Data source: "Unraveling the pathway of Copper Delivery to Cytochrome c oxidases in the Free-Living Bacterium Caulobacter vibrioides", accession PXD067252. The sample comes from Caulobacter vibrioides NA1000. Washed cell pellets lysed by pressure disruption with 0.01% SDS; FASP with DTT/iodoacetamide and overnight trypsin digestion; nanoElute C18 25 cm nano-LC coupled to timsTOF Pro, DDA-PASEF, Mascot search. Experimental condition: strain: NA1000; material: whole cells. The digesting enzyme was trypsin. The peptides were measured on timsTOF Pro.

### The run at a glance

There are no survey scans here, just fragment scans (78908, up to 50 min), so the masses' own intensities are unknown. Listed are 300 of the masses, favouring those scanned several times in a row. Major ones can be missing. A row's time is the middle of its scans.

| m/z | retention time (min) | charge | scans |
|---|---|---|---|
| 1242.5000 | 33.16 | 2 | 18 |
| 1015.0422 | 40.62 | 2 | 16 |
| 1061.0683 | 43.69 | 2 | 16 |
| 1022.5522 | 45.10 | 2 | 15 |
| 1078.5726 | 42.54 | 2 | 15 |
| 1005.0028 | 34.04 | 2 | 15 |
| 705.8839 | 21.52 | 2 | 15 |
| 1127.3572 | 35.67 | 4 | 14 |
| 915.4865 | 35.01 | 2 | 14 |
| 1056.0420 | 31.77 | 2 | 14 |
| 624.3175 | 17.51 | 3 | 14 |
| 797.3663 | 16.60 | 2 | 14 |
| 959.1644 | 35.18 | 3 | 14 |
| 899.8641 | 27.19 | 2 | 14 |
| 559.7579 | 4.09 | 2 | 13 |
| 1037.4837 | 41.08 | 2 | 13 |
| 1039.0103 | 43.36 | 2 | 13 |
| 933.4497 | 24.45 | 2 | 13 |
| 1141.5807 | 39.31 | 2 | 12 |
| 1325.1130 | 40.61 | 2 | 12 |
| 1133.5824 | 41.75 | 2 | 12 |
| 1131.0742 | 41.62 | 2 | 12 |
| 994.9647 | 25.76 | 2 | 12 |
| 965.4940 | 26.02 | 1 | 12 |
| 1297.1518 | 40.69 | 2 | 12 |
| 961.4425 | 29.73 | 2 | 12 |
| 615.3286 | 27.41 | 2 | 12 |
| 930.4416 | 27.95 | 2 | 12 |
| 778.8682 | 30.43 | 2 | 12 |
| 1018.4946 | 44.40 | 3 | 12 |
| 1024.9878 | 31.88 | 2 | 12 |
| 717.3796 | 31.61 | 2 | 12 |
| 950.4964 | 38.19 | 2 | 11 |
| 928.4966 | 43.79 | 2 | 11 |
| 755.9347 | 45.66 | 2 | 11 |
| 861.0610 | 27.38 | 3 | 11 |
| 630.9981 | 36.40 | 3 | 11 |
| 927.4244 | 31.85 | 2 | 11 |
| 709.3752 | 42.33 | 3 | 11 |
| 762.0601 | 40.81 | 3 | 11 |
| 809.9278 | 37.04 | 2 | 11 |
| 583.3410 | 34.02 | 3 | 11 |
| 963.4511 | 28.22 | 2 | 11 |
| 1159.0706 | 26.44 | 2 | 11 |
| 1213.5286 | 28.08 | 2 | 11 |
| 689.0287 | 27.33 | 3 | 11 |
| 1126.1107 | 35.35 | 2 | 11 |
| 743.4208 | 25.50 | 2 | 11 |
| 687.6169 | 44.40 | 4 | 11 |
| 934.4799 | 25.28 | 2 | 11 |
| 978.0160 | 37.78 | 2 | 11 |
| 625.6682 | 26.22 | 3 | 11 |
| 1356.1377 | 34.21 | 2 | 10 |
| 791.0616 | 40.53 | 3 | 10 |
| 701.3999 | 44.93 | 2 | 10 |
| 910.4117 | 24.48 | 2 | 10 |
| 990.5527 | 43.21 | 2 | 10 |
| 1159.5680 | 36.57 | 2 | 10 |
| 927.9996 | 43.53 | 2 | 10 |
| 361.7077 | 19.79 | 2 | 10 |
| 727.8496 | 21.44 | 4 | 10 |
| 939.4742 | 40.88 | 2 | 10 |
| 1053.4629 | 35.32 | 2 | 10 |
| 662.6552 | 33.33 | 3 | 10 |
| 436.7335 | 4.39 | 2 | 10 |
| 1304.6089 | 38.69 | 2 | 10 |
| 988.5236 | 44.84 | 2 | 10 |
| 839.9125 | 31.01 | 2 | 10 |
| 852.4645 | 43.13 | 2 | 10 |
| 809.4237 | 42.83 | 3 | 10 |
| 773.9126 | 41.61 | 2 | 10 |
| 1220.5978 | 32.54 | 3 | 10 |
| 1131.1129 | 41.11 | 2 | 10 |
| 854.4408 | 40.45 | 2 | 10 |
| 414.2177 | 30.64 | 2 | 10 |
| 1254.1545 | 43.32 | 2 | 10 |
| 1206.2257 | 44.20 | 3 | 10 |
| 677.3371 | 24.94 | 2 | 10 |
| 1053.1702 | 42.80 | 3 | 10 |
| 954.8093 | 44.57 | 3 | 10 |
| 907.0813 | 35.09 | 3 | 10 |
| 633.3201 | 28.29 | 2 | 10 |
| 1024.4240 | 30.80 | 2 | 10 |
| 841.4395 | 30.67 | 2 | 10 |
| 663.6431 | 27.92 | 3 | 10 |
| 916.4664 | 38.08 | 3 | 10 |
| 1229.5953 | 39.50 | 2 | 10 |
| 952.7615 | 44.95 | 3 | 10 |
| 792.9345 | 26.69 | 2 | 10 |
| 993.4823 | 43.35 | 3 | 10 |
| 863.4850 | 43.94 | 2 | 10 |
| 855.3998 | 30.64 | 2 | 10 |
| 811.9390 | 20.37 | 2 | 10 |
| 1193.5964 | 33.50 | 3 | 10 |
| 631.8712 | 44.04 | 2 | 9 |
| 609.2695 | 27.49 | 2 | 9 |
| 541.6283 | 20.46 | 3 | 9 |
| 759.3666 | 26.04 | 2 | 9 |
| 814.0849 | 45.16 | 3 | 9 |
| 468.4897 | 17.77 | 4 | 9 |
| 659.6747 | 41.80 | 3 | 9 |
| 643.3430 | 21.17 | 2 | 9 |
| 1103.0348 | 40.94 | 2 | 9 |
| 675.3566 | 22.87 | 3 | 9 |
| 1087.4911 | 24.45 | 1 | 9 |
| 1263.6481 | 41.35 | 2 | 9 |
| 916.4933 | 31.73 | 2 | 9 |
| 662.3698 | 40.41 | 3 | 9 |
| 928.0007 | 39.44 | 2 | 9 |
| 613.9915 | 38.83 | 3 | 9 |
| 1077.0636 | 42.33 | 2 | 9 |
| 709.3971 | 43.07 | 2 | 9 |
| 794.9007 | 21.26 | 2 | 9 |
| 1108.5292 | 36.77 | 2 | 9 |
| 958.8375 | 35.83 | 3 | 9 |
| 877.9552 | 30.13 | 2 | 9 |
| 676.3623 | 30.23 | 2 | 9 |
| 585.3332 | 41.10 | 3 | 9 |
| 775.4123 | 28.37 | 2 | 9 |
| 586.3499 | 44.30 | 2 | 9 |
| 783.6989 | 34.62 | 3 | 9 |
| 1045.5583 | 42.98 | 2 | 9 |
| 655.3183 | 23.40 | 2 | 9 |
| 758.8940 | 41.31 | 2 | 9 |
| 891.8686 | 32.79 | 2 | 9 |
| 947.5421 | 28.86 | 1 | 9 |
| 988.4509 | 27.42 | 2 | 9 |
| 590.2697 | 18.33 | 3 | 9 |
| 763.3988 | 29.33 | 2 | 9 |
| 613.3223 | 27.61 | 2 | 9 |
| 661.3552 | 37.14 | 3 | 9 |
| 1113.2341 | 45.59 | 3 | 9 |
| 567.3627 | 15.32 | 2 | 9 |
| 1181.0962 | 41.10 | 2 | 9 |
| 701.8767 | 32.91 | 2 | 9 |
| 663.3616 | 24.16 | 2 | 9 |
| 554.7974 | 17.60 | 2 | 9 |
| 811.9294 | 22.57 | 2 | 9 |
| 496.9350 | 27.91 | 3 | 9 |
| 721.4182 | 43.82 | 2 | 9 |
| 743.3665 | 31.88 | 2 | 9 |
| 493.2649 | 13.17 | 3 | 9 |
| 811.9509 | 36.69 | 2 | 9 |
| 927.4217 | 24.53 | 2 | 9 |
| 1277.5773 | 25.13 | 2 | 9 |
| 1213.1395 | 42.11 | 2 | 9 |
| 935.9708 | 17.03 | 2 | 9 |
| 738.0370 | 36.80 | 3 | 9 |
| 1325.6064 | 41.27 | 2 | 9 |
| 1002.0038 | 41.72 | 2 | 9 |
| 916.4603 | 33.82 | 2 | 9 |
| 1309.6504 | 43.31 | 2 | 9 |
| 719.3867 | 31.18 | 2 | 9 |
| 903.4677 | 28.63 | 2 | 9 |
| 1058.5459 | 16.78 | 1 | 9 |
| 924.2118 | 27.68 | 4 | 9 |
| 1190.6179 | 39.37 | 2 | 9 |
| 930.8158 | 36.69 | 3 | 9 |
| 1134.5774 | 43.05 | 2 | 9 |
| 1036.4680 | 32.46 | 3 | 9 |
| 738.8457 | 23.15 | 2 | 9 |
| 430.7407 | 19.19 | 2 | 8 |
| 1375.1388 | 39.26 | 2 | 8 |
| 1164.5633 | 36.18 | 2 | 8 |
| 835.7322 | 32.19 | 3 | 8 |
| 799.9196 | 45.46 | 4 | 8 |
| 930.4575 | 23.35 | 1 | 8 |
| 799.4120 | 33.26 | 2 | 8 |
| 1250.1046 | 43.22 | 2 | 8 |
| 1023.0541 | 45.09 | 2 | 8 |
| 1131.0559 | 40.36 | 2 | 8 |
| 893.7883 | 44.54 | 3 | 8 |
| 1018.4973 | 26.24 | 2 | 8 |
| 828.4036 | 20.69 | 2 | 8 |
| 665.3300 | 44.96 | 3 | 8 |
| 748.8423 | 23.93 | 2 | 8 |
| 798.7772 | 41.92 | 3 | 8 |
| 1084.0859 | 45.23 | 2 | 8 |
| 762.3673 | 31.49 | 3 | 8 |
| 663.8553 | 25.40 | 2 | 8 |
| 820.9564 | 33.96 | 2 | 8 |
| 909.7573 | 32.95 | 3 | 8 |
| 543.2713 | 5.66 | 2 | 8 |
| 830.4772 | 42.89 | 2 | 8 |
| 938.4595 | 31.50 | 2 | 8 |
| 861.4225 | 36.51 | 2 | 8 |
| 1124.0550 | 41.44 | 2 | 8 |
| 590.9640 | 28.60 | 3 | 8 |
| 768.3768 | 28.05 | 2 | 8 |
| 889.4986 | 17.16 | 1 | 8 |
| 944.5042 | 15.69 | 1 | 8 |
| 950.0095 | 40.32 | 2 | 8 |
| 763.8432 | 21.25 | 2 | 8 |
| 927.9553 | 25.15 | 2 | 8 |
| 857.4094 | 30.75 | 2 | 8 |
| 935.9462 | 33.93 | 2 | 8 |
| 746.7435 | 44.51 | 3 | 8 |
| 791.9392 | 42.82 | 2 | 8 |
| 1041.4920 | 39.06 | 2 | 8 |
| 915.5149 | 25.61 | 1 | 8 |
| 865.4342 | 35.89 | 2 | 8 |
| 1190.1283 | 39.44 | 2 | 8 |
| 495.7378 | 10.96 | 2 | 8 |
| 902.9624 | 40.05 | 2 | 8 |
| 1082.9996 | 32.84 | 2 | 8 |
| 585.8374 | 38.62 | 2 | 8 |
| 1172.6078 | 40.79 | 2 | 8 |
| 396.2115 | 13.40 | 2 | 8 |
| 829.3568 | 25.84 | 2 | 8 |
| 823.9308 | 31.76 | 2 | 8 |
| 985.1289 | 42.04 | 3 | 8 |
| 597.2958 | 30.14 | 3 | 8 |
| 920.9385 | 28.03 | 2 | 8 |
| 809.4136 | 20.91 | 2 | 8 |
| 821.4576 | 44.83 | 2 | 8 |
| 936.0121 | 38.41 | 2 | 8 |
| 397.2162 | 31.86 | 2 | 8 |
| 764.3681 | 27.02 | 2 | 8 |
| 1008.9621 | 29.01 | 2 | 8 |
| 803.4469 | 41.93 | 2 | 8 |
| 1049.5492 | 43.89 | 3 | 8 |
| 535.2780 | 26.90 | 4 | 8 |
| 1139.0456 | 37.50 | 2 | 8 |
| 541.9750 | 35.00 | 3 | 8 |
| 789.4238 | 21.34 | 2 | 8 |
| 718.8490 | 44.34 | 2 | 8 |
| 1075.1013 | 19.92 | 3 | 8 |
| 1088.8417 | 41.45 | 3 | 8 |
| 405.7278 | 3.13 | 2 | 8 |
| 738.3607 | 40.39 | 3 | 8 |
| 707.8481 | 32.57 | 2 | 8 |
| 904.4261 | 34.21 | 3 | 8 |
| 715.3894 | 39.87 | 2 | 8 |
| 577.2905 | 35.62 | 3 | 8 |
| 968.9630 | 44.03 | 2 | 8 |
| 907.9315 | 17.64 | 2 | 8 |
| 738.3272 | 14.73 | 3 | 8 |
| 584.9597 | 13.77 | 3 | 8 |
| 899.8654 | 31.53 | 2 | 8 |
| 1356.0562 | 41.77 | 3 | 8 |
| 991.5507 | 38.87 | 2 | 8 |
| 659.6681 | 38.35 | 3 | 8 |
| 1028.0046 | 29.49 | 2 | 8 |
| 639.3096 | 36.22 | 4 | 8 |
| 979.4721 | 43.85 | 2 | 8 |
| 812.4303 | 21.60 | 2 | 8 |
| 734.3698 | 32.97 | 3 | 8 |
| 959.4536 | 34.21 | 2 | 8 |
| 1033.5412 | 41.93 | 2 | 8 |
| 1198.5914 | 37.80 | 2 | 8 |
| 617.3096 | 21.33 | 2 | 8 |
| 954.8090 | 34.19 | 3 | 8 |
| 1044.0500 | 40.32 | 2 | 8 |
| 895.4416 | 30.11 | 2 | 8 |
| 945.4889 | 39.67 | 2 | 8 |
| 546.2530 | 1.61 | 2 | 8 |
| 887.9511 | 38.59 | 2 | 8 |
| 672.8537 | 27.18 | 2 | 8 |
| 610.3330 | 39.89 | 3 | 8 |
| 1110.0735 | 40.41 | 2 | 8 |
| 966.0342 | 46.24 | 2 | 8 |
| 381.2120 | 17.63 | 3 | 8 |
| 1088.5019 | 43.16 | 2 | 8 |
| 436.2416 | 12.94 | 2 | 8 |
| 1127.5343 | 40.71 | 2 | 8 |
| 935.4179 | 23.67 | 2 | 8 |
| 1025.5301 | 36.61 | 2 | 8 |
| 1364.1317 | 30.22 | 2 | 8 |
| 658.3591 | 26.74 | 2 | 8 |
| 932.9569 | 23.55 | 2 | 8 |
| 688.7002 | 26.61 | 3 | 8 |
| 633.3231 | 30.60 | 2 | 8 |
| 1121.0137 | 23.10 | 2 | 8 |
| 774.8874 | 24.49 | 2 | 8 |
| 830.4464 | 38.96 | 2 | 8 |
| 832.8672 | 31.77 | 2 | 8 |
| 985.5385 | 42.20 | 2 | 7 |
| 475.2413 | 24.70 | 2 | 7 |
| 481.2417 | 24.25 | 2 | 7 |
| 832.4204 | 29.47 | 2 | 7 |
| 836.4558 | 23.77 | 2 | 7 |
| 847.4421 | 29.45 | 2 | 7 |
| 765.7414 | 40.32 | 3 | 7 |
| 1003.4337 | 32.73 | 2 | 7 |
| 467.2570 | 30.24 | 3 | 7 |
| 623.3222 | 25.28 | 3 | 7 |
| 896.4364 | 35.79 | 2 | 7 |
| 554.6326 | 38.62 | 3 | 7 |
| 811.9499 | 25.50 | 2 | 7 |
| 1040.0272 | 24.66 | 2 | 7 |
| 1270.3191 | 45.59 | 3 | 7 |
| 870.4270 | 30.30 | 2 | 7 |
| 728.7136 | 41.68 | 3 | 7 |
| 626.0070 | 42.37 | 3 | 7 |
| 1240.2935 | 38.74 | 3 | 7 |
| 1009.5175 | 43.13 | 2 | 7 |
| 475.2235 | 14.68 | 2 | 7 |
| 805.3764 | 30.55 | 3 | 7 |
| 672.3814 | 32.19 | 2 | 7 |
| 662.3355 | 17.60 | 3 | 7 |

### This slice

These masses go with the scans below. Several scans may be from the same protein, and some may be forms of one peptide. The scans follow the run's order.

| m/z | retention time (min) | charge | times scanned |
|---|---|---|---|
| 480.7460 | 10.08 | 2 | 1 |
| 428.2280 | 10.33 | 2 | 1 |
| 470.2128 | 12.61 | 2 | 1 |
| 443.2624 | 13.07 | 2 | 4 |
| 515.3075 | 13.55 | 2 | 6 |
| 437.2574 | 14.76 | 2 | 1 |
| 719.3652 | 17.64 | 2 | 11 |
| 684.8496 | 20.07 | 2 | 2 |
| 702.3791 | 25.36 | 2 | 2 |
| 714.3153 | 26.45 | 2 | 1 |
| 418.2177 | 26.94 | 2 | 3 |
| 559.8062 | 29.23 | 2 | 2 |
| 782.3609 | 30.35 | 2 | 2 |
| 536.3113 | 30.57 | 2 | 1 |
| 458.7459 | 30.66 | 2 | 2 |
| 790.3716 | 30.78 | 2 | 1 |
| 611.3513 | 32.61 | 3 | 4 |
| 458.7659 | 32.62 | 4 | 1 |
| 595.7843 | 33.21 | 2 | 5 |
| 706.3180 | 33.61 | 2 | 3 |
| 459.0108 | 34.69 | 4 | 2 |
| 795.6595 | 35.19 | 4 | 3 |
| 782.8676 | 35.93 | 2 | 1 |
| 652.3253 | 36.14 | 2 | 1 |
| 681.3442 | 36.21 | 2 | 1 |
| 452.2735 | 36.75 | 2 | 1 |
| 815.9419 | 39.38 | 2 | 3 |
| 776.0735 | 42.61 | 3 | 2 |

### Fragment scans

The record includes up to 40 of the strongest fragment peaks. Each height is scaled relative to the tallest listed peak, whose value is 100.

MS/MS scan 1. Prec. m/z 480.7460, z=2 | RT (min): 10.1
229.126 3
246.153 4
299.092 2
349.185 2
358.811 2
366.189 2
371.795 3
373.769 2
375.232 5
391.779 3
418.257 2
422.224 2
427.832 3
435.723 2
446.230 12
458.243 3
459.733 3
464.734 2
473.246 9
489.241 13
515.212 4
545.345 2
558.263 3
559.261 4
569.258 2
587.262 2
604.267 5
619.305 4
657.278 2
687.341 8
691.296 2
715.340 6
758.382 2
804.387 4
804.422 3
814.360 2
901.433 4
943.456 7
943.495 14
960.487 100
Assignments: y2 at 246.153, y5 at 489.241, y6 at 604.267, y7 at 691.296, y8 at 804.387, b7 at 715.340, y2-NH3 at 229.126, b6-NH3 at 569.258, a7 at 687.341, precursor at 960.487
Top candidate: RLSN[Deamidated]GGEAR
Probability correct: 99%
Source protein: DNA-directed RNA polymerase subunit beta' (rpoC, Q9AAU1)

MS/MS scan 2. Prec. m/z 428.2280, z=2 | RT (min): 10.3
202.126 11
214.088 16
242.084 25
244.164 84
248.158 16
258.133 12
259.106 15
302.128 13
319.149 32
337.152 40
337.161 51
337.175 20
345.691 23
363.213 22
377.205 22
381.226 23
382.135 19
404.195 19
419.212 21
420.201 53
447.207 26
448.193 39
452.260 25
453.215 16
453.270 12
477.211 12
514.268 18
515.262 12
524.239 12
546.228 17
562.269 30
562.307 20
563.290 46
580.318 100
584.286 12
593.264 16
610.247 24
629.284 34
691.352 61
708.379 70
Assignments: y2 at 244.164, y3 at 381.226, y4 at 452.260, y5 at 580.318, y6 at 708.379, b3 at 404.195, y3-H2O at 363.213, y5-NH3 at 563.290, y6-NH3 at 691.352, b2-NH3 at 259.106, int. QAH at 337.161
Top candidate: FQQAHPK
Probability correct: 99%
Source protein: Transmembrane protein (PGPGW) (CCNA_03461, A0A0H3CBN4)

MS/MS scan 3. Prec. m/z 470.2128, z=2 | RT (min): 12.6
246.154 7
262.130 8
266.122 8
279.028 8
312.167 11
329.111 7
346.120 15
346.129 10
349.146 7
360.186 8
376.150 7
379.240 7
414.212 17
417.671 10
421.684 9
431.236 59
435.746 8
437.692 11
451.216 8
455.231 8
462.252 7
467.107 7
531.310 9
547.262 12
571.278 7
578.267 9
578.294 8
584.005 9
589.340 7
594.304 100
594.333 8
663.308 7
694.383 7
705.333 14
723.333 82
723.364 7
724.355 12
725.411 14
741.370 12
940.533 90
Assignments: y2 at 246.154, y4 at 431.236, y5 at 594.304, y6 at 723.333, b3 at 346.129, y4-NH3 at 414.212, y6-H2O at 705.333
Top candidate: SEEYANAR
Probability correct: 99%
Source protein: Uncharacterized protein (CCNA_00551, A0A0H3C734)

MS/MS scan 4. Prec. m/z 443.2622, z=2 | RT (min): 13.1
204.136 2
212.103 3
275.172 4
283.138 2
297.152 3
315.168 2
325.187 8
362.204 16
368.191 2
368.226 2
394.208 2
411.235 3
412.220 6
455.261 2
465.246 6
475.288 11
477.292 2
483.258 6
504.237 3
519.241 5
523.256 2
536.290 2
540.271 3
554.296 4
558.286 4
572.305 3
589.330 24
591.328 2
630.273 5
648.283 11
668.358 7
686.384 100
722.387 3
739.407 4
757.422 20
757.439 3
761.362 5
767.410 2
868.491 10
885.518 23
Assignments: y2 at 204.136, y3 at 275.172, y4 at 362.204, y5 at 475.288, y6 at 589.330, y7 at 686.384, y8 at 757.422, b4 at 411.235, b8 at 739.407, y6-NH3 at 572.305, b4-NH3 at 394.208, b8-NH3 at 722.387, precursor at 885.518, int. PN at 212.103, int. APN at 283.138, int. NLS at 315.168, int. PNL at 325.187, int. PNLS at 412.220, int. PNLSA at 483.258
Top candidate: KAPNLSAGK
Probability correct: 99%
Source protein: Chromosome-partitioning protein ParB (parB, B8GW30)

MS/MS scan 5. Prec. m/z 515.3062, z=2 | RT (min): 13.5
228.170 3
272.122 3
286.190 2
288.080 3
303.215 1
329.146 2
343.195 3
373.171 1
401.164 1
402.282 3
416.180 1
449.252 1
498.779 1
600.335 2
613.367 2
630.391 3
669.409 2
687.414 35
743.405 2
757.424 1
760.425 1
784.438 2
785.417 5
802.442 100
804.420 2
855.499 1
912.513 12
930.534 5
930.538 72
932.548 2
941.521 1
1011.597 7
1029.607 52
Assignments: y2 at 303.215, y3 at 402.282, y5 at 630.391, y6 at 687.414, y7 at 802.442, y8 at 930.538, b2 at 228.170, b3 at 343.195, b8 at 855.499, y2-NH3 at 286.190, y5-NH3 at 613.367, y6-H2O at 669.409, y7-H2O at 784.438, y7-NH3 at 785.417, y8-H2O at 912.513, precursor at 1029.607, int. DGD at 288.080, int. DGDL at 401.164, int. KDGD at 416.180
Top candidate: VKDGDLVKR
Probability correct: 99%
Source protein: DNA-directed RNA polymerase subunit beta' (rpoC, Q9AAU1)

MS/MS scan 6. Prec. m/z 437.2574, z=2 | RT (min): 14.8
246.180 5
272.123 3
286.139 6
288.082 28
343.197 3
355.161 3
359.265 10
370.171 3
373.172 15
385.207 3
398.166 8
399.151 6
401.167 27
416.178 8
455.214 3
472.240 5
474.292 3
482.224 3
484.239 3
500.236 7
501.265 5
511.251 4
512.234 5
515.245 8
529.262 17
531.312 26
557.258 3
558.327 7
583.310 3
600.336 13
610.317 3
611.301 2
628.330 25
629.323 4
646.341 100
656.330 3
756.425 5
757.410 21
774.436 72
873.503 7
Against scan 5, the neutral mass is about 156.10 Da lighter. Recurring here: that scan's b3. Moved by the same mass: that scan's y3 to 246.180 (y2 here), y5 to 474.292 (y4 here), y6 to 531.312 (y5 here), y7 to 646.341 (y6 here), y8 to 774.436 (y7 here).
Assignments: y2 at 246.180, y3 at 359.265, y4 at 474.292, y5 at 531.312, y6 at 646.341, y7 at 774.436, b3 at 343.197, b5 at 515.245, b6 at 628.330, y7-H2O at 756.425, y7-NH3 at 757.410, b6-H2O at 610.317, b6-NH3 at 611.301, a6 at 600.336, precursor at 873.503, int. GDL at 286.139, int. DGD at 288.082, int. GDLV at 385.207, int. DGDL at 401.167, int. KDGD at 416.178
Top candidate: VKDGDLVK
Probability correct: 99%
Source protein: DNA-directed RNA polymerase subunit beta' (rpoC, Q9AAU1)

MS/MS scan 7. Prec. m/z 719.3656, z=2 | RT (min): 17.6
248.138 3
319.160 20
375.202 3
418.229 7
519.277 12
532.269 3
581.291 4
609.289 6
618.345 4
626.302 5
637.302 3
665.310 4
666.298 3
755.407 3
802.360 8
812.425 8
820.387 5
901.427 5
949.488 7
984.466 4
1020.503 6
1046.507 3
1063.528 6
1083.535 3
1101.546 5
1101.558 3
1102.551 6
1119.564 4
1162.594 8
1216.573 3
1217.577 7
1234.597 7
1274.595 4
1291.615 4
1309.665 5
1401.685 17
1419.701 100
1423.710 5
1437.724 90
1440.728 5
Assignments: none made
Top candidate: unknown

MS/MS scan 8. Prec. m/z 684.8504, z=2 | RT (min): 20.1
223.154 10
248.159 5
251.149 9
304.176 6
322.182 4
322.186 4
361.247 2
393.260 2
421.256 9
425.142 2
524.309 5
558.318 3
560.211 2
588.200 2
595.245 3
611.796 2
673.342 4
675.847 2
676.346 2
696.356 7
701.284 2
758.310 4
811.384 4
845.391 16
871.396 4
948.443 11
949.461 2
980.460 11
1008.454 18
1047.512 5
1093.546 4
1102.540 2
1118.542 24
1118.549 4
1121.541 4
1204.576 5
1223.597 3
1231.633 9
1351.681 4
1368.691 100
Assignments: y2 at 248.159, y3 at 361.247, y4 at 524.309, y6 at 696.356, y7 at 811.384, y8 at 948.443, y9 at 1047.512, y10 at 1118.549, y11 at 1231.633, b2 at 251.149, b3 at 322.186, b4 at 421.256, b5 at 558.318, b6 at 673.342, b8 at 845.391, b9 at 1008.454, b10 at 1121.541, b11++ at 611.796, b3-H2O at 304.176, b11-H2O at 1204.576, a2 at 223.154, a4 at 393.260, a9 at 980.460, a10 at 1093.546, precursor-H2O++ at 675.847, precursor at 1368.691, int. HDGD at 425.142, precursor-H2O++ isotope at 676.346
Top candidate: HIAVHDGDYITK
Probability correct: 99%
Source protein: DNA-directed RNA polymerase subunit beta' (rpoC, Q9AAU1)

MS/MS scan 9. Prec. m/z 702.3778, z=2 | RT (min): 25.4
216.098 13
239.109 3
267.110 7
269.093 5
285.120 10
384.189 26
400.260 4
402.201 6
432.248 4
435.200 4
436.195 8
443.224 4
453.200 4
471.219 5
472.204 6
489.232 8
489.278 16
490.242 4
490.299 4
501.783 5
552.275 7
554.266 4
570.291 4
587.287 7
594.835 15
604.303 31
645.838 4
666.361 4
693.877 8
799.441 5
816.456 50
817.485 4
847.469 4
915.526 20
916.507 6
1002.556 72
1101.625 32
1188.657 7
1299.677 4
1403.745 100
Assignments: y4 at 489.278, y5 at 604.303, y7 at 816.456, y8 at 915.526, y9 at 1002.556, y9++ at 501.783, y10 at 1101.625, y11 at 1188.657, y11++ at 594.835, b2 at 216.098, b4 at 402.201, b5 at 489.232, b3-H2O at 285.120, b4-H2O at 384.189, b5-H2O at 471.219, b5-NH3 at 472.204, b6-H2O at 570.291, precursor at 1403.745
Top candidate: NTSVSVLVDGKER
Probability correct: 99%
Source protein: DNA-directed RNA polymerase subunit beta' (rpoC, Q9AAU1)

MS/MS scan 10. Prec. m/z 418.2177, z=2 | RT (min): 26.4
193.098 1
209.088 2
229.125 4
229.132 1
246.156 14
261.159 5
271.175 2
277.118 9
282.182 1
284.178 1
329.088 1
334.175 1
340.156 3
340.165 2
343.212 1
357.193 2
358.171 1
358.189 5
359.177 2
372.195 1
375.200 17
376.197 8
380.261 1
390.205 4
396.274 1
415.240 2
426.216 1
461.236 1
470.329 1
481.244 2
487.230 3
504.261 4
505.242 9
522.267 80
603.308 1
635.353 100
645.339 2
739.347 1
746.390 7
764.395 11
Assignments: y2 at 246.156, y3 at 375.200, y4 at 522.267, y5 at 635.353, y6 at 764.395, b4 at 461.236, y2-NH3 at 229.132, y3-H2O at 357.193, y3-NH3 at 358.171, y4-H2O at 504.261, y4-NH3 at 505.242, y6-H2O at 746.390, int. LF at 261.159, int. FE at 277.118, int. ELF-H2O at 372.195, int. ELF at 390.205
Top candidate: AELFEAR
Probability correct: 99%
Source protein: DNA-directed RNA polymerase subunit beta' (rpoC, Q9AAU1)

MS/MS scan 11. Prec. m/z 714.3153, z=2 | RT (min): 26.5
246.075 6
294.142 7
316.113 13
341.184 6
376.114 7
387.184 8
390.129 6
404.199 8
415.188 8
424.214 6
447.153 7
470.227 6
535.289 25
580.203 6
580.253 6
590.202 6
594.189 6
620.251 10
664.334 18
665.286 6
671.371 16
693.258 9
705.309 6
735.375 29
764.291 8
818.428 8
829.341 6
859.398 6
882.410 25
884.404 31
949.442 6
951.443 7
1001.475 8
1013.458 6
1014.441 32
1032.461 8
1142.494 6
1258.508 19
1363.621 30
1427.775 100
Assignments: y2 at 294.142, y4 at 535.289, y5 at 664.334, y6 at 735.375, y7 at 882.410, y8 at 1013.458, y9 at 1142.494, b4 at 415.188, b6 at 693.258, b7 at 764.291, y3-H2O at 404.199, y6-CH4SO at 671.371, y10-H2O++ at 620.251, b8-CH4SO at 829.341, precursor-H2O++ at 705.309, int. ADE at 316.113, int. ADEM at 447.153
Top candidate: VADEMM[Oxidation]AELQM[Oxidation]K
Probability correct: 98%
Source protein: DNA-directed RNA polymerase subunit beta' (rpoC, Q9AAU1)

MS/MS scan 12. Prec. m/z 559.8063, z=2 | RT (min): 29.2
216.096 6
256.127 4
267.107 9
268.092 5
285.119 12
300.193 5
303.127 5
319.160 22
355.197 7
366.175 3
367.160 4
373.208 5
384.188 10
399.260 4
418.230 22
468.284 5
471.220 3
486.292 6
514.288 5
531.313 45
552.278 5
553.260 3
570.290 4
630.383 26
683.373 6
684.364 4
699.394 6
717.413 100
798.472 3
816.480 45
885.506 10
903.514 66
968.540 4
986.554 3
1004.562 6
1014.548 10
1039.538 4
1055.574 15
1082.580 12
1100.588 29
Compared with scan 9, this peptide measures about 285.14 Da lighter. Recurring here: that scan's b2. Shifted by that mass: scan 9's y5 to 319.160 (y3 here), y7 to 531.313 (y5 here), y8 to 630.383 (y6 here), y9 to 717.413 (y7 here), y10 to 816.480 (y8 here).
Assignments: y3 at 319.160, y4 at 418.230, y5 at 531.313, y6 at 630.383, y7 at 717.413, y8 at 816.480, y9 at 903.514, y10 at 1004.562, b2 at 216.096, b3 at 303.127, y5-NH3 at 514.288, y8-H2O at 798.472, y9-H2O at 885.506, y10-H2O at 986.554, b3-H2O at 285.119, b4-H2O at 384.188, b5-H2O at 471.220, b6-H2O at 570.290, b7-H2O at 683.373, int. SVL at 300.193, int. SVSV at 373.208, int. VSVL at 399.260
Top candidate: NTSVSVLVDGK
Probability correct: 99%
Source protein: DNA-directed RNA polymerase subunit beta' (rpoC, Q9AAU1)

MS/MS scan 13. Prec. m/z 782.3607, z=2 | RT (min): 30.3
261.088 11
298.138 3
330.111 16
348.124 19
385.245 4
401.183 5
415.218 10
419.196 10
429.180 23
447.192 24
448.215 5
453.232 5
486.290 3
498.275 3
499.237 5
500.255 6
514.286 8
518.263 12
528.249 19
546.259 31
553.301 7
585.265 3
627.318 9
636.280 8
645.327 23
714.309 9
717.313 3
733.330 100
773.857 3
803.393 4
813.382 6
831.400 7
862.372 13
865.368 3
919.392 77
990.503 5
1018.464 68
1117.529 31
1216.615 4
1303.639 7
Assignments: y4 at 448.215, y6 at 636.280, y7 at 733.330, y8 at 862.372, y9 at 919.392, y10 at 1018.464, y11 at 1117.529, y12 at 1216.615, y13 at 1303.639, b2 at 261.088, b3 at 348.124, b4 at 447.192, b5 at 546.259, b6 at 645.327, b8 at 831.400, b3-H2O at 330.111, b4-H2O at 429.180, b5-H2O at 528.249, b6-H2O at 627.318, b8-H2O at 813.382, a4 at 419.196, a5 at 518.263, a8 at 803.393, precursor-NH3++ at 773.857, int. SVVV at 385.245, int. ESVV at 415.218
Top candidate: MESVVVGEPGMSEGR
Probability correct: 99%
Source protein: Chromosome-partitioning protein ParB (parB, B8GW30)

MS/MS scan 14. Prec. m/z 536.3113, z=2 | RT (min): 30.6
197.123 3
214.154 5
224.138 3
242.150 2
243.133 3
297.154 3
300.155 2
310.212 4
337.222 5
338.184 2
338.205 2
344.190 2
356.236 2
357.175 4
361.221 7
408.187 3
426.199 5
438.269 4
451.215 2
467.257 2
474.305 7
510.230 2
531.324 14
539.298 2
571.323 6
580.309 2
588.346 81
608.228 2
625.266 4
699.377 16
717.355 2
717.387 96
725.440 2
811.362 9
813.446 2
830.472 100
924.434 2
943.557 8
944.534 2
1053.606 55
Assignments: y3 at 361.221, y4 at 474.305, y5 at 531.324, y6 at 588.346, y7 at 717.387, y8 at 830.472, y9 at 943.557, b2 at 242.150, y3-NH3 at 344.190, y6-NH3 at 571.323, y7-H2O at 699.377, y8-NH3 at 813.446, b2-H2O at 224.138, b3-H2O at 337.222, b3-NH3 at 338.205, b4-NH3 at 467.257, b6-H2O at 580.309, a2 at 214.154, int. IE at 243.133, int. IEG at 300.155, int. IEGG at 357.175
Top candidate: QIIEGGLSVR
Probability correct: 99%
Source protein: Chromosome-partitioning protein ParB (parB, B8GW30)

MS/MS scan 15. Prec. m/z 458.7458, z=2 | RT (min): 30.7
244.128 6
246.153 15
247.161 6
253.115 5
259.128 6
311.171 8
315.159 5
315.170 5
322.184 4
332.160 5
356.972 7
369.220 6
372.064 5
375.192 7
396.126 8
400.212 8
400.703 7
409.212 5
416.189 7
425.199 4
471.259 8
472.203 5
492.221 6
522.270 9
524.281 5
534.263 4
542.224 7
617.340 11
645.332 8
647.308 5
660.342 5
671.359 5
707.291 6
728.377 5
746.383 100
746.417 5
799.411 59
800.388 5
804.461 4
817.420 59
Assignments: y2 at 246.153, y3 at 375.192, y4 at 522.270, y6 at 746.383, y7 at 817.420, y7++ at 409.212, y5-H2O at 617.340, y6-H2O at 728.377, y7-H2O at 799.411, y7-NH3 at 800.388, y7-H2O++ at 400.212, y7-NH3++ at 400.703, b5-H2O at 524.281
Top candidate: VAE[Dehydrated]LFEAR
Probability correct: 50%
Other contenders: VAELFE[Dehydrated]AR, probability 20%
The site of the modification is ambiguous.
Source protein: DNA-directed RNA polymerase subunit beta' (rpoC, Q9AAU1), if the peptide is right

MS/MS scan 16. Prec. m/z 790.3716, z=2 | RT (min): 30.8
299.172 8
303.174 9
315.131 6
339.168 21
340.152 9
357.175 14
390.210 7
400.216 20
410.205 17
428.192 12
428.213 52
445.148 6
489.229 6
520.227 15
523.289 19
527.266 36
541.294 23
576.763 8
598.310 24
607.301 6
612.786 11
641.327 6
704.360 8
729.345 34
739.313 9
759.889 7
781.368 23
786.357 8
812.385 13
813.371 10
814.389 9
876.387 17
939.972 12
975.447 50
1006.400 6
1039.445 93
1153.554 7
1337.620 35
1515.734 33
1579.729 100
Assignments: y3 at 303.174, y4 at 390.210, y5 at 527.266, y6 at 598.310, y7 at 729.345, y8 at 876.387, y9 at 1039.445, y9++ at 520.227, y10++ at 576.763, y12 at 1337.620, b3 at 357.175, b4 at 428.213, b5 at 541.294, b6 at 704.360, y8-CH4SO at 812.385, y9-CH4SO at 975.447, b3-H2O at 339.168, b3-NH3 at 340.152, b4-H2O at 410.205, b5-H2O at 523.289, a4 at 400.216, precursor-H2O++ at 781.368, precursor at 1579.729, int. INA at 299.172
Top candidate: EINAIYM[Oxidation]MAHSGAR
Probability correct: 98%
Source protein: DNA-directed RNA polymerase subunit beta' (rpoC, Q9AAU1)

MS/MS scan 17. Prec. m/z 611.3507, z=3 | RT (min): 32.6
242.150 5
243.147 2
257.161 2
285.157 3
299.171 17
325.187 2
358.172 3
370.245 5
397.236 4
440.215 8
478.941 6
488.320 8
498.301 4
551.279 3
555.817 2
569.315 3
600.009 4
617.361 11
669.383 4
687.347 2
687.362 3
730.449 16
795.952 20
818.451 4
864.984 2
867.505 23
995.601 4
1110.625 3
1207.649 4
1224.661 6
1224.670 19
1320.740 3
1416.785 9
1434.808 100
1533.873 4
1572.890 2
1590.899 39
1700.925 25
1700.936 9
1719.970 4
Assignments: y4 at 488.320, y5 at 617.361, y6 at 730.449, y7 at 867.505, y8 at 995.601, y8++ at 498.301, y9 at 1110.625, y9++ at 555.817, y10 at 1224.670, y11++ at 669.383, y12 at 1434.808, y13 at 1533.873, y14 at 1590.899, y14++ at 795.952, b2 at 242.150, b3 at 299.171, y2-NH3 at 257.161, y3-NH3 at 370.245, y10-NH3 at 1207.649, y11-NH3 at 1320.740, y12-H2O at 1416.785, y14-H2O at 1572.890, y15-H2O at 1700.936, int. QGV at 285.157, int. PIN at 325.187, int. NDK at 358.172, int. PIND at 440.215
Top candidate: LQGVPINDKHIETIVR
Probability correct: 99%
Source protein: DNA-directed RNA polymerase subunit beta' (rpoC, Q9AAU1)

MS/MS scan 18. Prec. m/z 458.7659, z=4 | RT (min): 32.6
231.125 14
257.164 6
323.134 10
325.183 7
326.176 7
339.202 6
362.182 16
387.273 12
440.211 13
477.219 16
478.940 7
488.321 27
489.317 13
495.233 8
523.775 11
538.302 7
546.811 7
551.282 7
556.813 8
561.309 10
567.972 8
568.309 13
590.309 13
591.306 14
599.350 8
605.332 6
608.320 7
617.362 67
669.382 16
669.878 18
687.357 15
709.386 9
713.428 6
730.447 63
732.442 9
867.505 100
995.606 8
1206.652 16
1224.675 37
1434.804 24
Same neutral mass as scan 17, at another charge and at about the same time. Recurring here: that scan's y4, y5, y6, y7, y8, y10, y11++ and y12.
Assignments: y3 at 387.273, y4 at 488.321, y5 at 617.362, y6 at 730.447, y7 at 867.505, y8 at 995.606, y10 at 1224.675, y11++ at 669.382, y12 at 1434.804, y12+++ at 478.940, y2-NH3 at 257.164, y5-H2O at 599.350, y6-NH3 at 713.428, y9-H2O++ at 546.811, y10-H2O at 1206.652, y12-NH3++ at 709.386, int. PIND at 440.211, int. NDKH at 495.233, int. PINDK at 568.309, y11++ isotope at 669.878
Top candidate: LQGVPINDKHIETIVR
Probability correct: 99%
Source protein: DNA-directed RNA polymerase subunit beta' (rpoC, Q9AAU1)

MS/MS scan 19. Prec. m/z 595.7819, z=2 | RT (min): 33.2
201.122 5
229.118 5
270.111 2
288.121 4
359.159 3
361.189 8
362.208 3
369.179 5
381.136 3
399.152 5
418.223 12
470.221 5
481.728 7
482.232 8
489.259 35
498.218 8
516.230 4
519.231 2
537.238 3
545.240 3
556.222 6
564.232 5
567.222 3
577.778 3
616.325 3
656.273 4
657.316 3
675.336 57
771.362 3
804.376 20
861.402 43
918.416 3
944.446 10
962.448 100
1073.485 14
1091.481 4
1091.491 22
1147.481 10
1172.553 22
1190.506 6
Assignments: y3 at 418.223, y4 at 489.259, y5 at 675.336, y6 at 804.376, y7 at 861.402, y8 at 962.448, y8++ at 481.728, y9 at 1091.491, b2 at 229.118, b5 at 516.230, y8-H2O at 944.446, y9-H2O at 1073.485, y9-H2O++ at 537.238, b4-H2O at 369.179, b5-H2O at 498.218, a2 at 201.122, int. ETG-H2O at 270.111, int. ETG at 288.121, y8++ isotope at 482.232
Top candidate: VETGEWAGWR
Probability correct: 99%
Source protein: Thioesterase superfamily protein (CCNA_02169, A0A0H3CA05)

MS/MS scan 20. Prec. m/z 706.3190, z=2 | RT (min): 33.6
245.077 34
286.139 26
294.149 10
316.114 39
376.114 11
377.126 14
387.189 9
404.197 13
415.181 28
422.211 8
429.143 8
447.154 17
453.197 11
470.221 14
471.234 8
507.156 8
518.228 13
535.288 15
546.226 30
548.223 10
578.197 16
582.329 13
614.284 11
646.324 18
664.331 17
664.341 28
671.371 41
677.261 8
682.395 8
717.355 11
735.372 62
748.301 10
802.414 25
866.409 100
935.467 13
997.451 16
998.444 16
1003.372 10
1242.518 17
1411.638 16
Relative to scan 11, the neutral mass is about 15.99 Da lighter. The peaks in common include that scan's b4, y2, y4, y5 and y6. Moved by the same mass: that scan's b6 to 677.261, b7 to 748.301, y7 to 866.409, y8 to 997.451.
Assignments: y2 at 294.149, y3 at 422.211, y4 at 535.288, y5 at 664.331, y6 at 735.372, y7 at 866.409, y8 at 997.451, b3 at 286.139, b4 at 415.181, b5 at 546.226, b6 at 677.261, b7 at 748.301, y3-H2O at 404.197, y5-H2O at 646.324, y6-CH4SO at 671.371, y6-H2O at 717.355, y7-CH4SO at 802.414, a4 at 387.189, a5 at 518.228, int. DE at 245.077, int. ADE at 316.114, int. DEM at 376.114, int. ADEM at 447.154, int. DEMM at 507.156
Top candidate: VADEMMAELQM[Oxidation]K
Probability correct: 99%
Source protein: DNA-directed RNA polymerase subunit beta' (rpoC, Q9AAU1)

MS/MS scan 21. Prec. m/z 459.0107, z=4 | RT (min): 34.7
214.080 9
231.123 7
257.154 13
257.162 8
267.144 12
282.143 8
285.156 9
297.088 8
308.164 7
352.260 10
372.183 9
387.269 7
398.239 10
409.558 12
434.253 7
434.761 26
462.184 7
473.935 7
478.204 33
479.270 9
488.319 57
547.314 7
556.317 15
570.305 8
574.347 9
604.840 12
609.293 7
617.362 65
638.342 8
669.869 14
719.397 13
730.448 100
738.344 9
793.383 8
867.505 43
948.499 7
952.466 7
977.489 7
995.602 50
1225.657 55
Compared with scan 18, this peptide measures about 0.98 Da heavier. The peaks in common include scan 18's y3, y4, y5, y6, y7 and y8. Shifted by that mass, divided by the ion's charge: scan 18's y10 to 1225.657, y11++ to 669.869, y12+++ to 479.270.
Assignments: y3 at 387.269, y4 at 488.319, y5 at 617.362, y6 at 730.448, y7 at 867.505, y7++ at 434.253, y8 at 995.602, y10 at 1225.657, y11++ at 669.869, y12+++ at 479.270, b4 at 398.239, y2-NH3 at 257.162, b3-NH3 at 282.143, b9-H2O at 948.499, int. QGV at 285.156
Top candidate: LQGVPIN[Deamidated]DKHIETIVR
Probability correct: 80%
Source protein: DNA-directed RNA polymerase subunit beta' (rpoC, Q9AAU1), if the peptide is right

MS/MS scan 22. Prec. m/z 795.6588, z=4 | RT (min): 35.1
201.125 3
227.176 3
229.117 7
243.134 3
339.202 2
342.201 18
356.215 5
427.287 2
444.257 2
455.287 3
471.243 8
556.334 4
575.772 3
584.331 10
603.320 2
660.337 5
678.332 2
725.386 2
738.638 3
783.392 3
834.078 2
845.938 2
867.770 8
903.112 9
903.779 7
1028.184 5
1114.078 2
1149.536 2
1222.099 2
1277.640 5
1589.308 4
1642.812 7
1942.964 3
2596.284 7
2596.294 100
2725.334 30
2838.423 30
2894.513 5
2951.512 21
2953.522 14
Assignments: y9 at 1149.536, y10 at 1277.640, y13 at 1642.812, y16 at 1942.964, y23 at 2596.284, y24 at 2725.334, y25 at 2838.423, y26 at 2951.512, b2 at 229.117, b3 at 342.201, b4 at 455.287, b5 at 584.331, a2 at 201.125, a5 at 556.334, int. IL at 227.176, int. EI at 243.134
Top candidate: VEILEPGDTGLIKGDHLDKPEFDKEQEK
Probability correct: 90%
Source protein: DNA-directed RNA polymerase subunit beta' (rpoC, Q9AAU1)

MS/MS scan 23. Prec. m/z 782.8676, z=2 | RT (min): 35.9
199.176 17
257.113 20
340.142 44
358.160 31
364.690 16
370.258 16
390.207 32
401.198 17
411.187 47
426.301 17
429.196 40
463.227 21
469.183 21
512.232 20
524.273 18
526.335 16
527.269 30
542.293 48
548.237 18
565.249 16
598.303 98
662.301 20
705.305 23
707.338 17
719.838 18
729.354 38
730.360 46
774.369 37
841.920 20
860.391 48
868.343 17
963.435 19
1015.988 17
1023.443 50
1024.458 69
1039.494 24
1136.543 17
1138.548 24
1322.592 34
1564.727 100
Compared with scan 16, this peptide measures about 15.01 Da lighter. Shared peaks include that scan's y4, y5, y6 and y7. Moved by the same mass: that scan's y12 to 1322.592.
Assignments: y4 at 390.207, y5 at 527.269, y6 at 598.303, y7 at 729.354, y8 at 860.391, y9 at 1023.443, y9++ at 512.232, y10 at 1136.543, y12 at 1322.592, b3 at 358.160, b4 at 429.196, b5 at 542.293, b4-H2O at 411.187, b5-H2O at 524.273, precursor at 1564.727, int. MAH at 340.142
Top candidate: EIN[Deamidated]AIYMMAHSGAR
Probability correct: 99%
Source protein: DNA-directed RNA polymerase subunit beta' (rpoC, Q9AAU1)

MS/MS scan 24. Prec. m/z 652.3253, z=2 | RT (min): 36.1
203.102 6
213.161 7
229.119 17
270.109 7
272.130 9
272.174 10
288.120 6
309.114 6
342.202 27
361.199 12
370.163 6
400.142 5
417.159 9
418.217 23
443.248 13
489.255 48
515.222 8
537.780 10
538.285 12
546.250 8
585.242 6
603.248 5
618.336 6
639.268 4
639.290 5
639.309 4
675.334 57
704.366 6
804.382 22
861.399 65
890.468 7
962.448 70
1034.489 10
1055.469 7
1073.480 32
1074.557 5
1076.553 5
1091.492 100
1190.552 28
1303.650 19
Compared with scan 19, this peptide measures about 113.09 Da heavier. Shared peaks include that scan's y3, y4, y5, y6, y7, y8 and y9. Shifted by that mass: scan 19's b2 to 342.202 (b3 here).
Assignments: y2 at 361.199, y3 at 418.217, y4 at 489.255, y5 at 675.334, y6 at 804.382, y7 at 861.399, y8 at 962.448, y9 at 1091.492, y9++ at 546.250, y10 at 1190.552, b2 at 213.161, b3 at 342.202, b4 at 443.248, y9-H2O at 1073.480, precursor at 1303.650, int. VE at 229.119, int. ETG-H2O at 270.109, int. ETG at 288.120, int. ETGE at 417.159
Top candidate: LVETGEWAGWR
Probability correct: 99%
Source protein: Thioesterase superfamily protein (CCNA_02169, A0A0H3CA05)

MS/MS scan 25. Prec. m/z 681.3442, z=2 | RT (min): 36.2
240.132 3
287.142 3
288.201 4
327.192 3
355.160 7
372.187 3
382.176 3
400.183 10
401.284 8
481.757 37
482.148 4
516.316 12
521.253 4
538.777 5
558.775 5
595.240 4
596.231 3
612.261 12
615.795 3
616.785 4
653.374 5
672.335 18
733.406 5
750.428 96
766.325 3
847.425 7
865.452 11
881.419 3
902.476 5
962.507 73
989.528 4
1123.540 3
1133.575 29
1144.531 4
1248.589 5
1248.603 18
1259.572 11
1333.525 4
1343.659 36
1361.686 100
Assignments: y2 at 288.201, y3 at 401.284, y4 at 516.316, y5 at 653.374, y6 at 750.428, y7 at 865.452, y8 at 962.507, y8++ at 481.757, y9++ at 538.777, y10 at 1133.575, y11 at 1248.603, b4 at 400.183, b6 at 612.261, y6-NH3 at 733.406, y10-NH3++ at 558.775, y11-H2O++ at 615.795, b4-H2O at 382.176, b6-NH3 at 595.240, a4 at 372.187, precursor-H2O++ at 672.335, precursor at 1361.686
Top candidate: IDGNPDPHDILR
Probability correct: 99%
Source protein: DNA-directed RNA polymerase subunit beta' (rpoC, Q9AAU1)

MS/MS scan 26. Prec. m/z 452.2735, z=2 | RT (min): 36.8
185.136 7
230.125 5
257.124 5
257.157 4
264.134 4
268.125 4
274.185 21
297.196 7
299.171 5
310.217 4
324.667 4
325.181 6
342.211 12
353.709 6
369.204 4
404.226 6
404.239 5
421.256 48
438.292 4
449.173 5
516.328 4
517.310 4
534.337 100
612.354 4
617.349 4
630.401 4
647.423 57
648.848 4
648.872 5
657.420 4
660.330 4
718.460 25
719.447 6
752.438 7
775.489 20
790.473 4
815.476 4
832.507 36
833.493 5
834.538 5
Assignments: y2 at 274.185, y3 at 421.256, y4 at 534.337, y5 at 647.423, y6 at 718.460, y7 at 775.489, y8 at 832.507, b4 at 257.124, y2-NH3 at 257.157, y3-NH3 at 404.226, y4-H2O at 516.328, y4-NH3 at 517.310, y5-NH3 at 630.401, y8-NH3 at 815.476, b7-H2O at 612.354, int. GGAL at 299.171
Top candidate: AGGALLFVR
Probability correct: 99%
Source protein: Thioesterase superfamily protein (CCNA_02169, A0A0H3CA05)

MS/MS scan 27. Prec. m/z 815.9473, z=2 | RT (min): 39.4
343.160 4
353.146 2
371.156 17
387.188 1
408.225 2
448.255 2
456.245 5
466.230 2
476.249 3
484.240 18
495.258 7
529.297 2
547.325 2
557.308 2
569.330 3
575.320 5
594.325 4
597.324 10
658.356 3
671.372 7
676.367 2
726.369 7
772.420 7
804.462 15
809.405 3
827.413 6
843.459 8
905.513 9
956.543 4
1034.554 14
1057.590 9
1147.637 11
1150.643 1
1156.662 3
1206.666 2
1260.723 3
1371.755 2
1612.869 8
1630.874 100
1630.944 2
Assignments: y3 at 408.225, y4 at 495.258, y5 at 594.325, y7 at 804.462, y8 at 905.513, y9 at 1034.554, y10 at 1147.637, y11 at 1260.723, b4 at 371.156, b5 at 484.240, b6 at 597.324, b7 at 726.369, b8 at 827.413, y12-H2O at 1371.755, b4-H2O at 353.146, b5-H2O at 466.230, b8-H2O at 809.405, a4 at 343.160, a5 at 456.245, a6 at 569.330, precursor at 1630.874, int. SGEI at 387.188, int. PIVSNF at 658.356
Top candidate: PSGEIIETPIVSNFK
Probability correct: 90%
Source protein: DNA-directed RNA polymerase subunit beta' (rpoC, Q9AAU1)

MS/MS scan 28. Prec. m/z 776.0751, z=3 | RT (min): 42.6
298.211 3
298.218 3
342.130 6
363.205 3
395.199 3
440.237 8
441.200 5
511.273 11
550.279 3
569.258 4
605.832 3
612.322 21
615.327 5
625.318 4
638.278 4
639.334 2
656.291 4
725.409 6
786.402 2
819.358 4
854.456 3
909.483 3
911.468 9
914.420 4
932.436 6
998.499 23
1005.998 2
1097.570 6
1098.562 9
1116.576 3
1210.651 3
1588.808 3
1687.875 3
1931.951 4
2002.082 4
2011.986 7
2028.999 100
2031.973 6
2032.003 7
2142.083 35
Assignments: y4 at 440.237, y5 at 511.273, y6 at 612.322, y7 at 725.409, y7++ at 363.205, y8 at 854.456, y9 at 911.468, y10 at 998.499, y11 at 1097.570, y12 at 1210.651, y12++ at 605.832, y15 at 1588.808, y16 at 1687.875, y18 at 1931.951, y19 at 2028.999, y20 at 2142.083, b3 at 298.211, b6 at 639.334, y15-NH3++ at 786.402, y19-NH3 at 2011.986, y19-H2O++ at 1005.998, int. PDE at 342.130, int. PDEV at 441.200, int. PDEVQ at 569.258, int. PDEVQS at 656.291
Top candidate: LALPDEVQSYLVSGELTAGHAR
Probability correct: 99%
Source protein: Chromosome-partitioning protein ParB (parB, B8GW30)

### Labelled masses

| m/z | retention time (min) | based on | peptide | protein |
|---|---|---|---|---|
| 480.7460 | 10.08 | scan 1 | RLSN[Deamidated]GGEAR | rpoC |
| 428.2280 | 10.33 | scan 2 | FQQAHPK | Transmembrane protein (PGPGW) (A0A0H3CBN4) |
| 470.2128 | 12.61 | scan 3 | SEEYANAR | Uncharacterized protein (A0A0H3C734) |
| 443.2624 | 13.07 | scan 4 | KAPNLSAGK | parB |
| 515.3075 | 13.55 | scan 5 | VKDGDLVKR | rpoC |
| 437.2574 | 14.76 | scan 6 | VKDGDLVK | rpoC |
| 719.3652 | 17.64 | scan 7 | unlabelled | - |
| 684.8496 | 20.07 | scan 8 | HIAVHDGDYITK | rpoC |
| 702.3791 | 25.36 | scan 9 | NTSVSVLVDGKER | rpoC |
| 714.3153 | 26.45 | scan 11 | VADEMM[Oxidation]AELQM[Oxidation]K | rpoC |
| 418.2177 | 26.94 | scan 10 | AELFEAR | rpoC |
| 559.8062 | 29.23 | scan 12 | NTSVSVLVDGK | rpoC |
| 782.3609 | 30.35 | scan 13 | MESVVVGEPGMSEGR | parB |
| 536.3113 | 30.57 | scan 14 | QIIEGGLSVR | parB |
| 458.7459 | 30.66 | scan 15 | VAE[Dehydrated]LFEAR (only a guess) | rpoC, if the peptide is right |
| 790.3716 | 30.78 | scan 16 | EINAIYM[Oxidation]MAHSGAR | rpoC |
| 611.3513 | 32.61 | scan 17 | LQGVPINDKHIETIVR | rpoC |
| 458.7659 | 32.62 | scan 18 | LQGVPINDKHIETIVR | rpoC |
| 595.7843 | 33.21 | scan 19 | VETGEWAGWR | Thioesterase superfamily protein (A0A0H3CA05) |
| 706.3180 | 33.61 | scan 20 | VADEMMAELQM[Oxidation]K | rpoC |
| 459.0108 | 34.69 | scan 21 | LQGVPIN[Deamidated]DKHIETIVR (uncertain) | rpoC, if the peptide is right |
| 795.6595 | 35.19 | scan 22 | VEILEPGDTGLIKGDHLDKPEFDKEQEK | rpoC |
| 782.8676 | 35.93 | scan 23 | EIN[Deamidated]AIYMMAHSGAR | rpoC |
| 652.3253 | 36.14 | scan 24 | LVETGEWAGWR | Thioesterase superfamily protein (A0A0H3CA05) |
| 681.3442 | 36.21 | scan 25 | IDGNPDPHDILR | rpoC |
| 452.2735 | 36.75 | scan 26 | AGGALLFVR | Thioesterase superfamily protein (A0A0H3CA05) |
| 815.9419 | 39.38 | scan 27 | PSGEIIETPIVSNFK | rpoC |
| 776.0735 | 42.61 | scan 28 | LALPDEVQSYLVSGELTAGHAR | parB |

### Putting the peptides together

- Scans 1, 5, 6, 8, 9, 10, 11, 12, 16, 17, 18, 20, 22, 23, 25 and 27: 13 peptides of DNA-directed RNA polymerase subunit beta' (rpoC, Q9AAU1). These scans cover residues 693-704, 714-727, 746-760, 973-985, 998-1006, 1081-1089, 1133-1139, 1191-1202, 1207-1218, 1239-1254 and 1260-1287 of its 1396 residues. Scans 15 and 21 may belong here too.
- Scans 4, 13, 14 and 28: 4 peptides of Chromosome-partitioning protein ParB (parB, B8GW30). These scans cover residues 1-15, 183-204, 218-227 and 235-243 of its 304 residues.
- Scans 19, 24 and 26: 3 peptides of Thioesterase superfamily protein (CCNA_02169, A0A0H3CA05). These scans cover residues 13-23 and 119-127 of its 150 residues.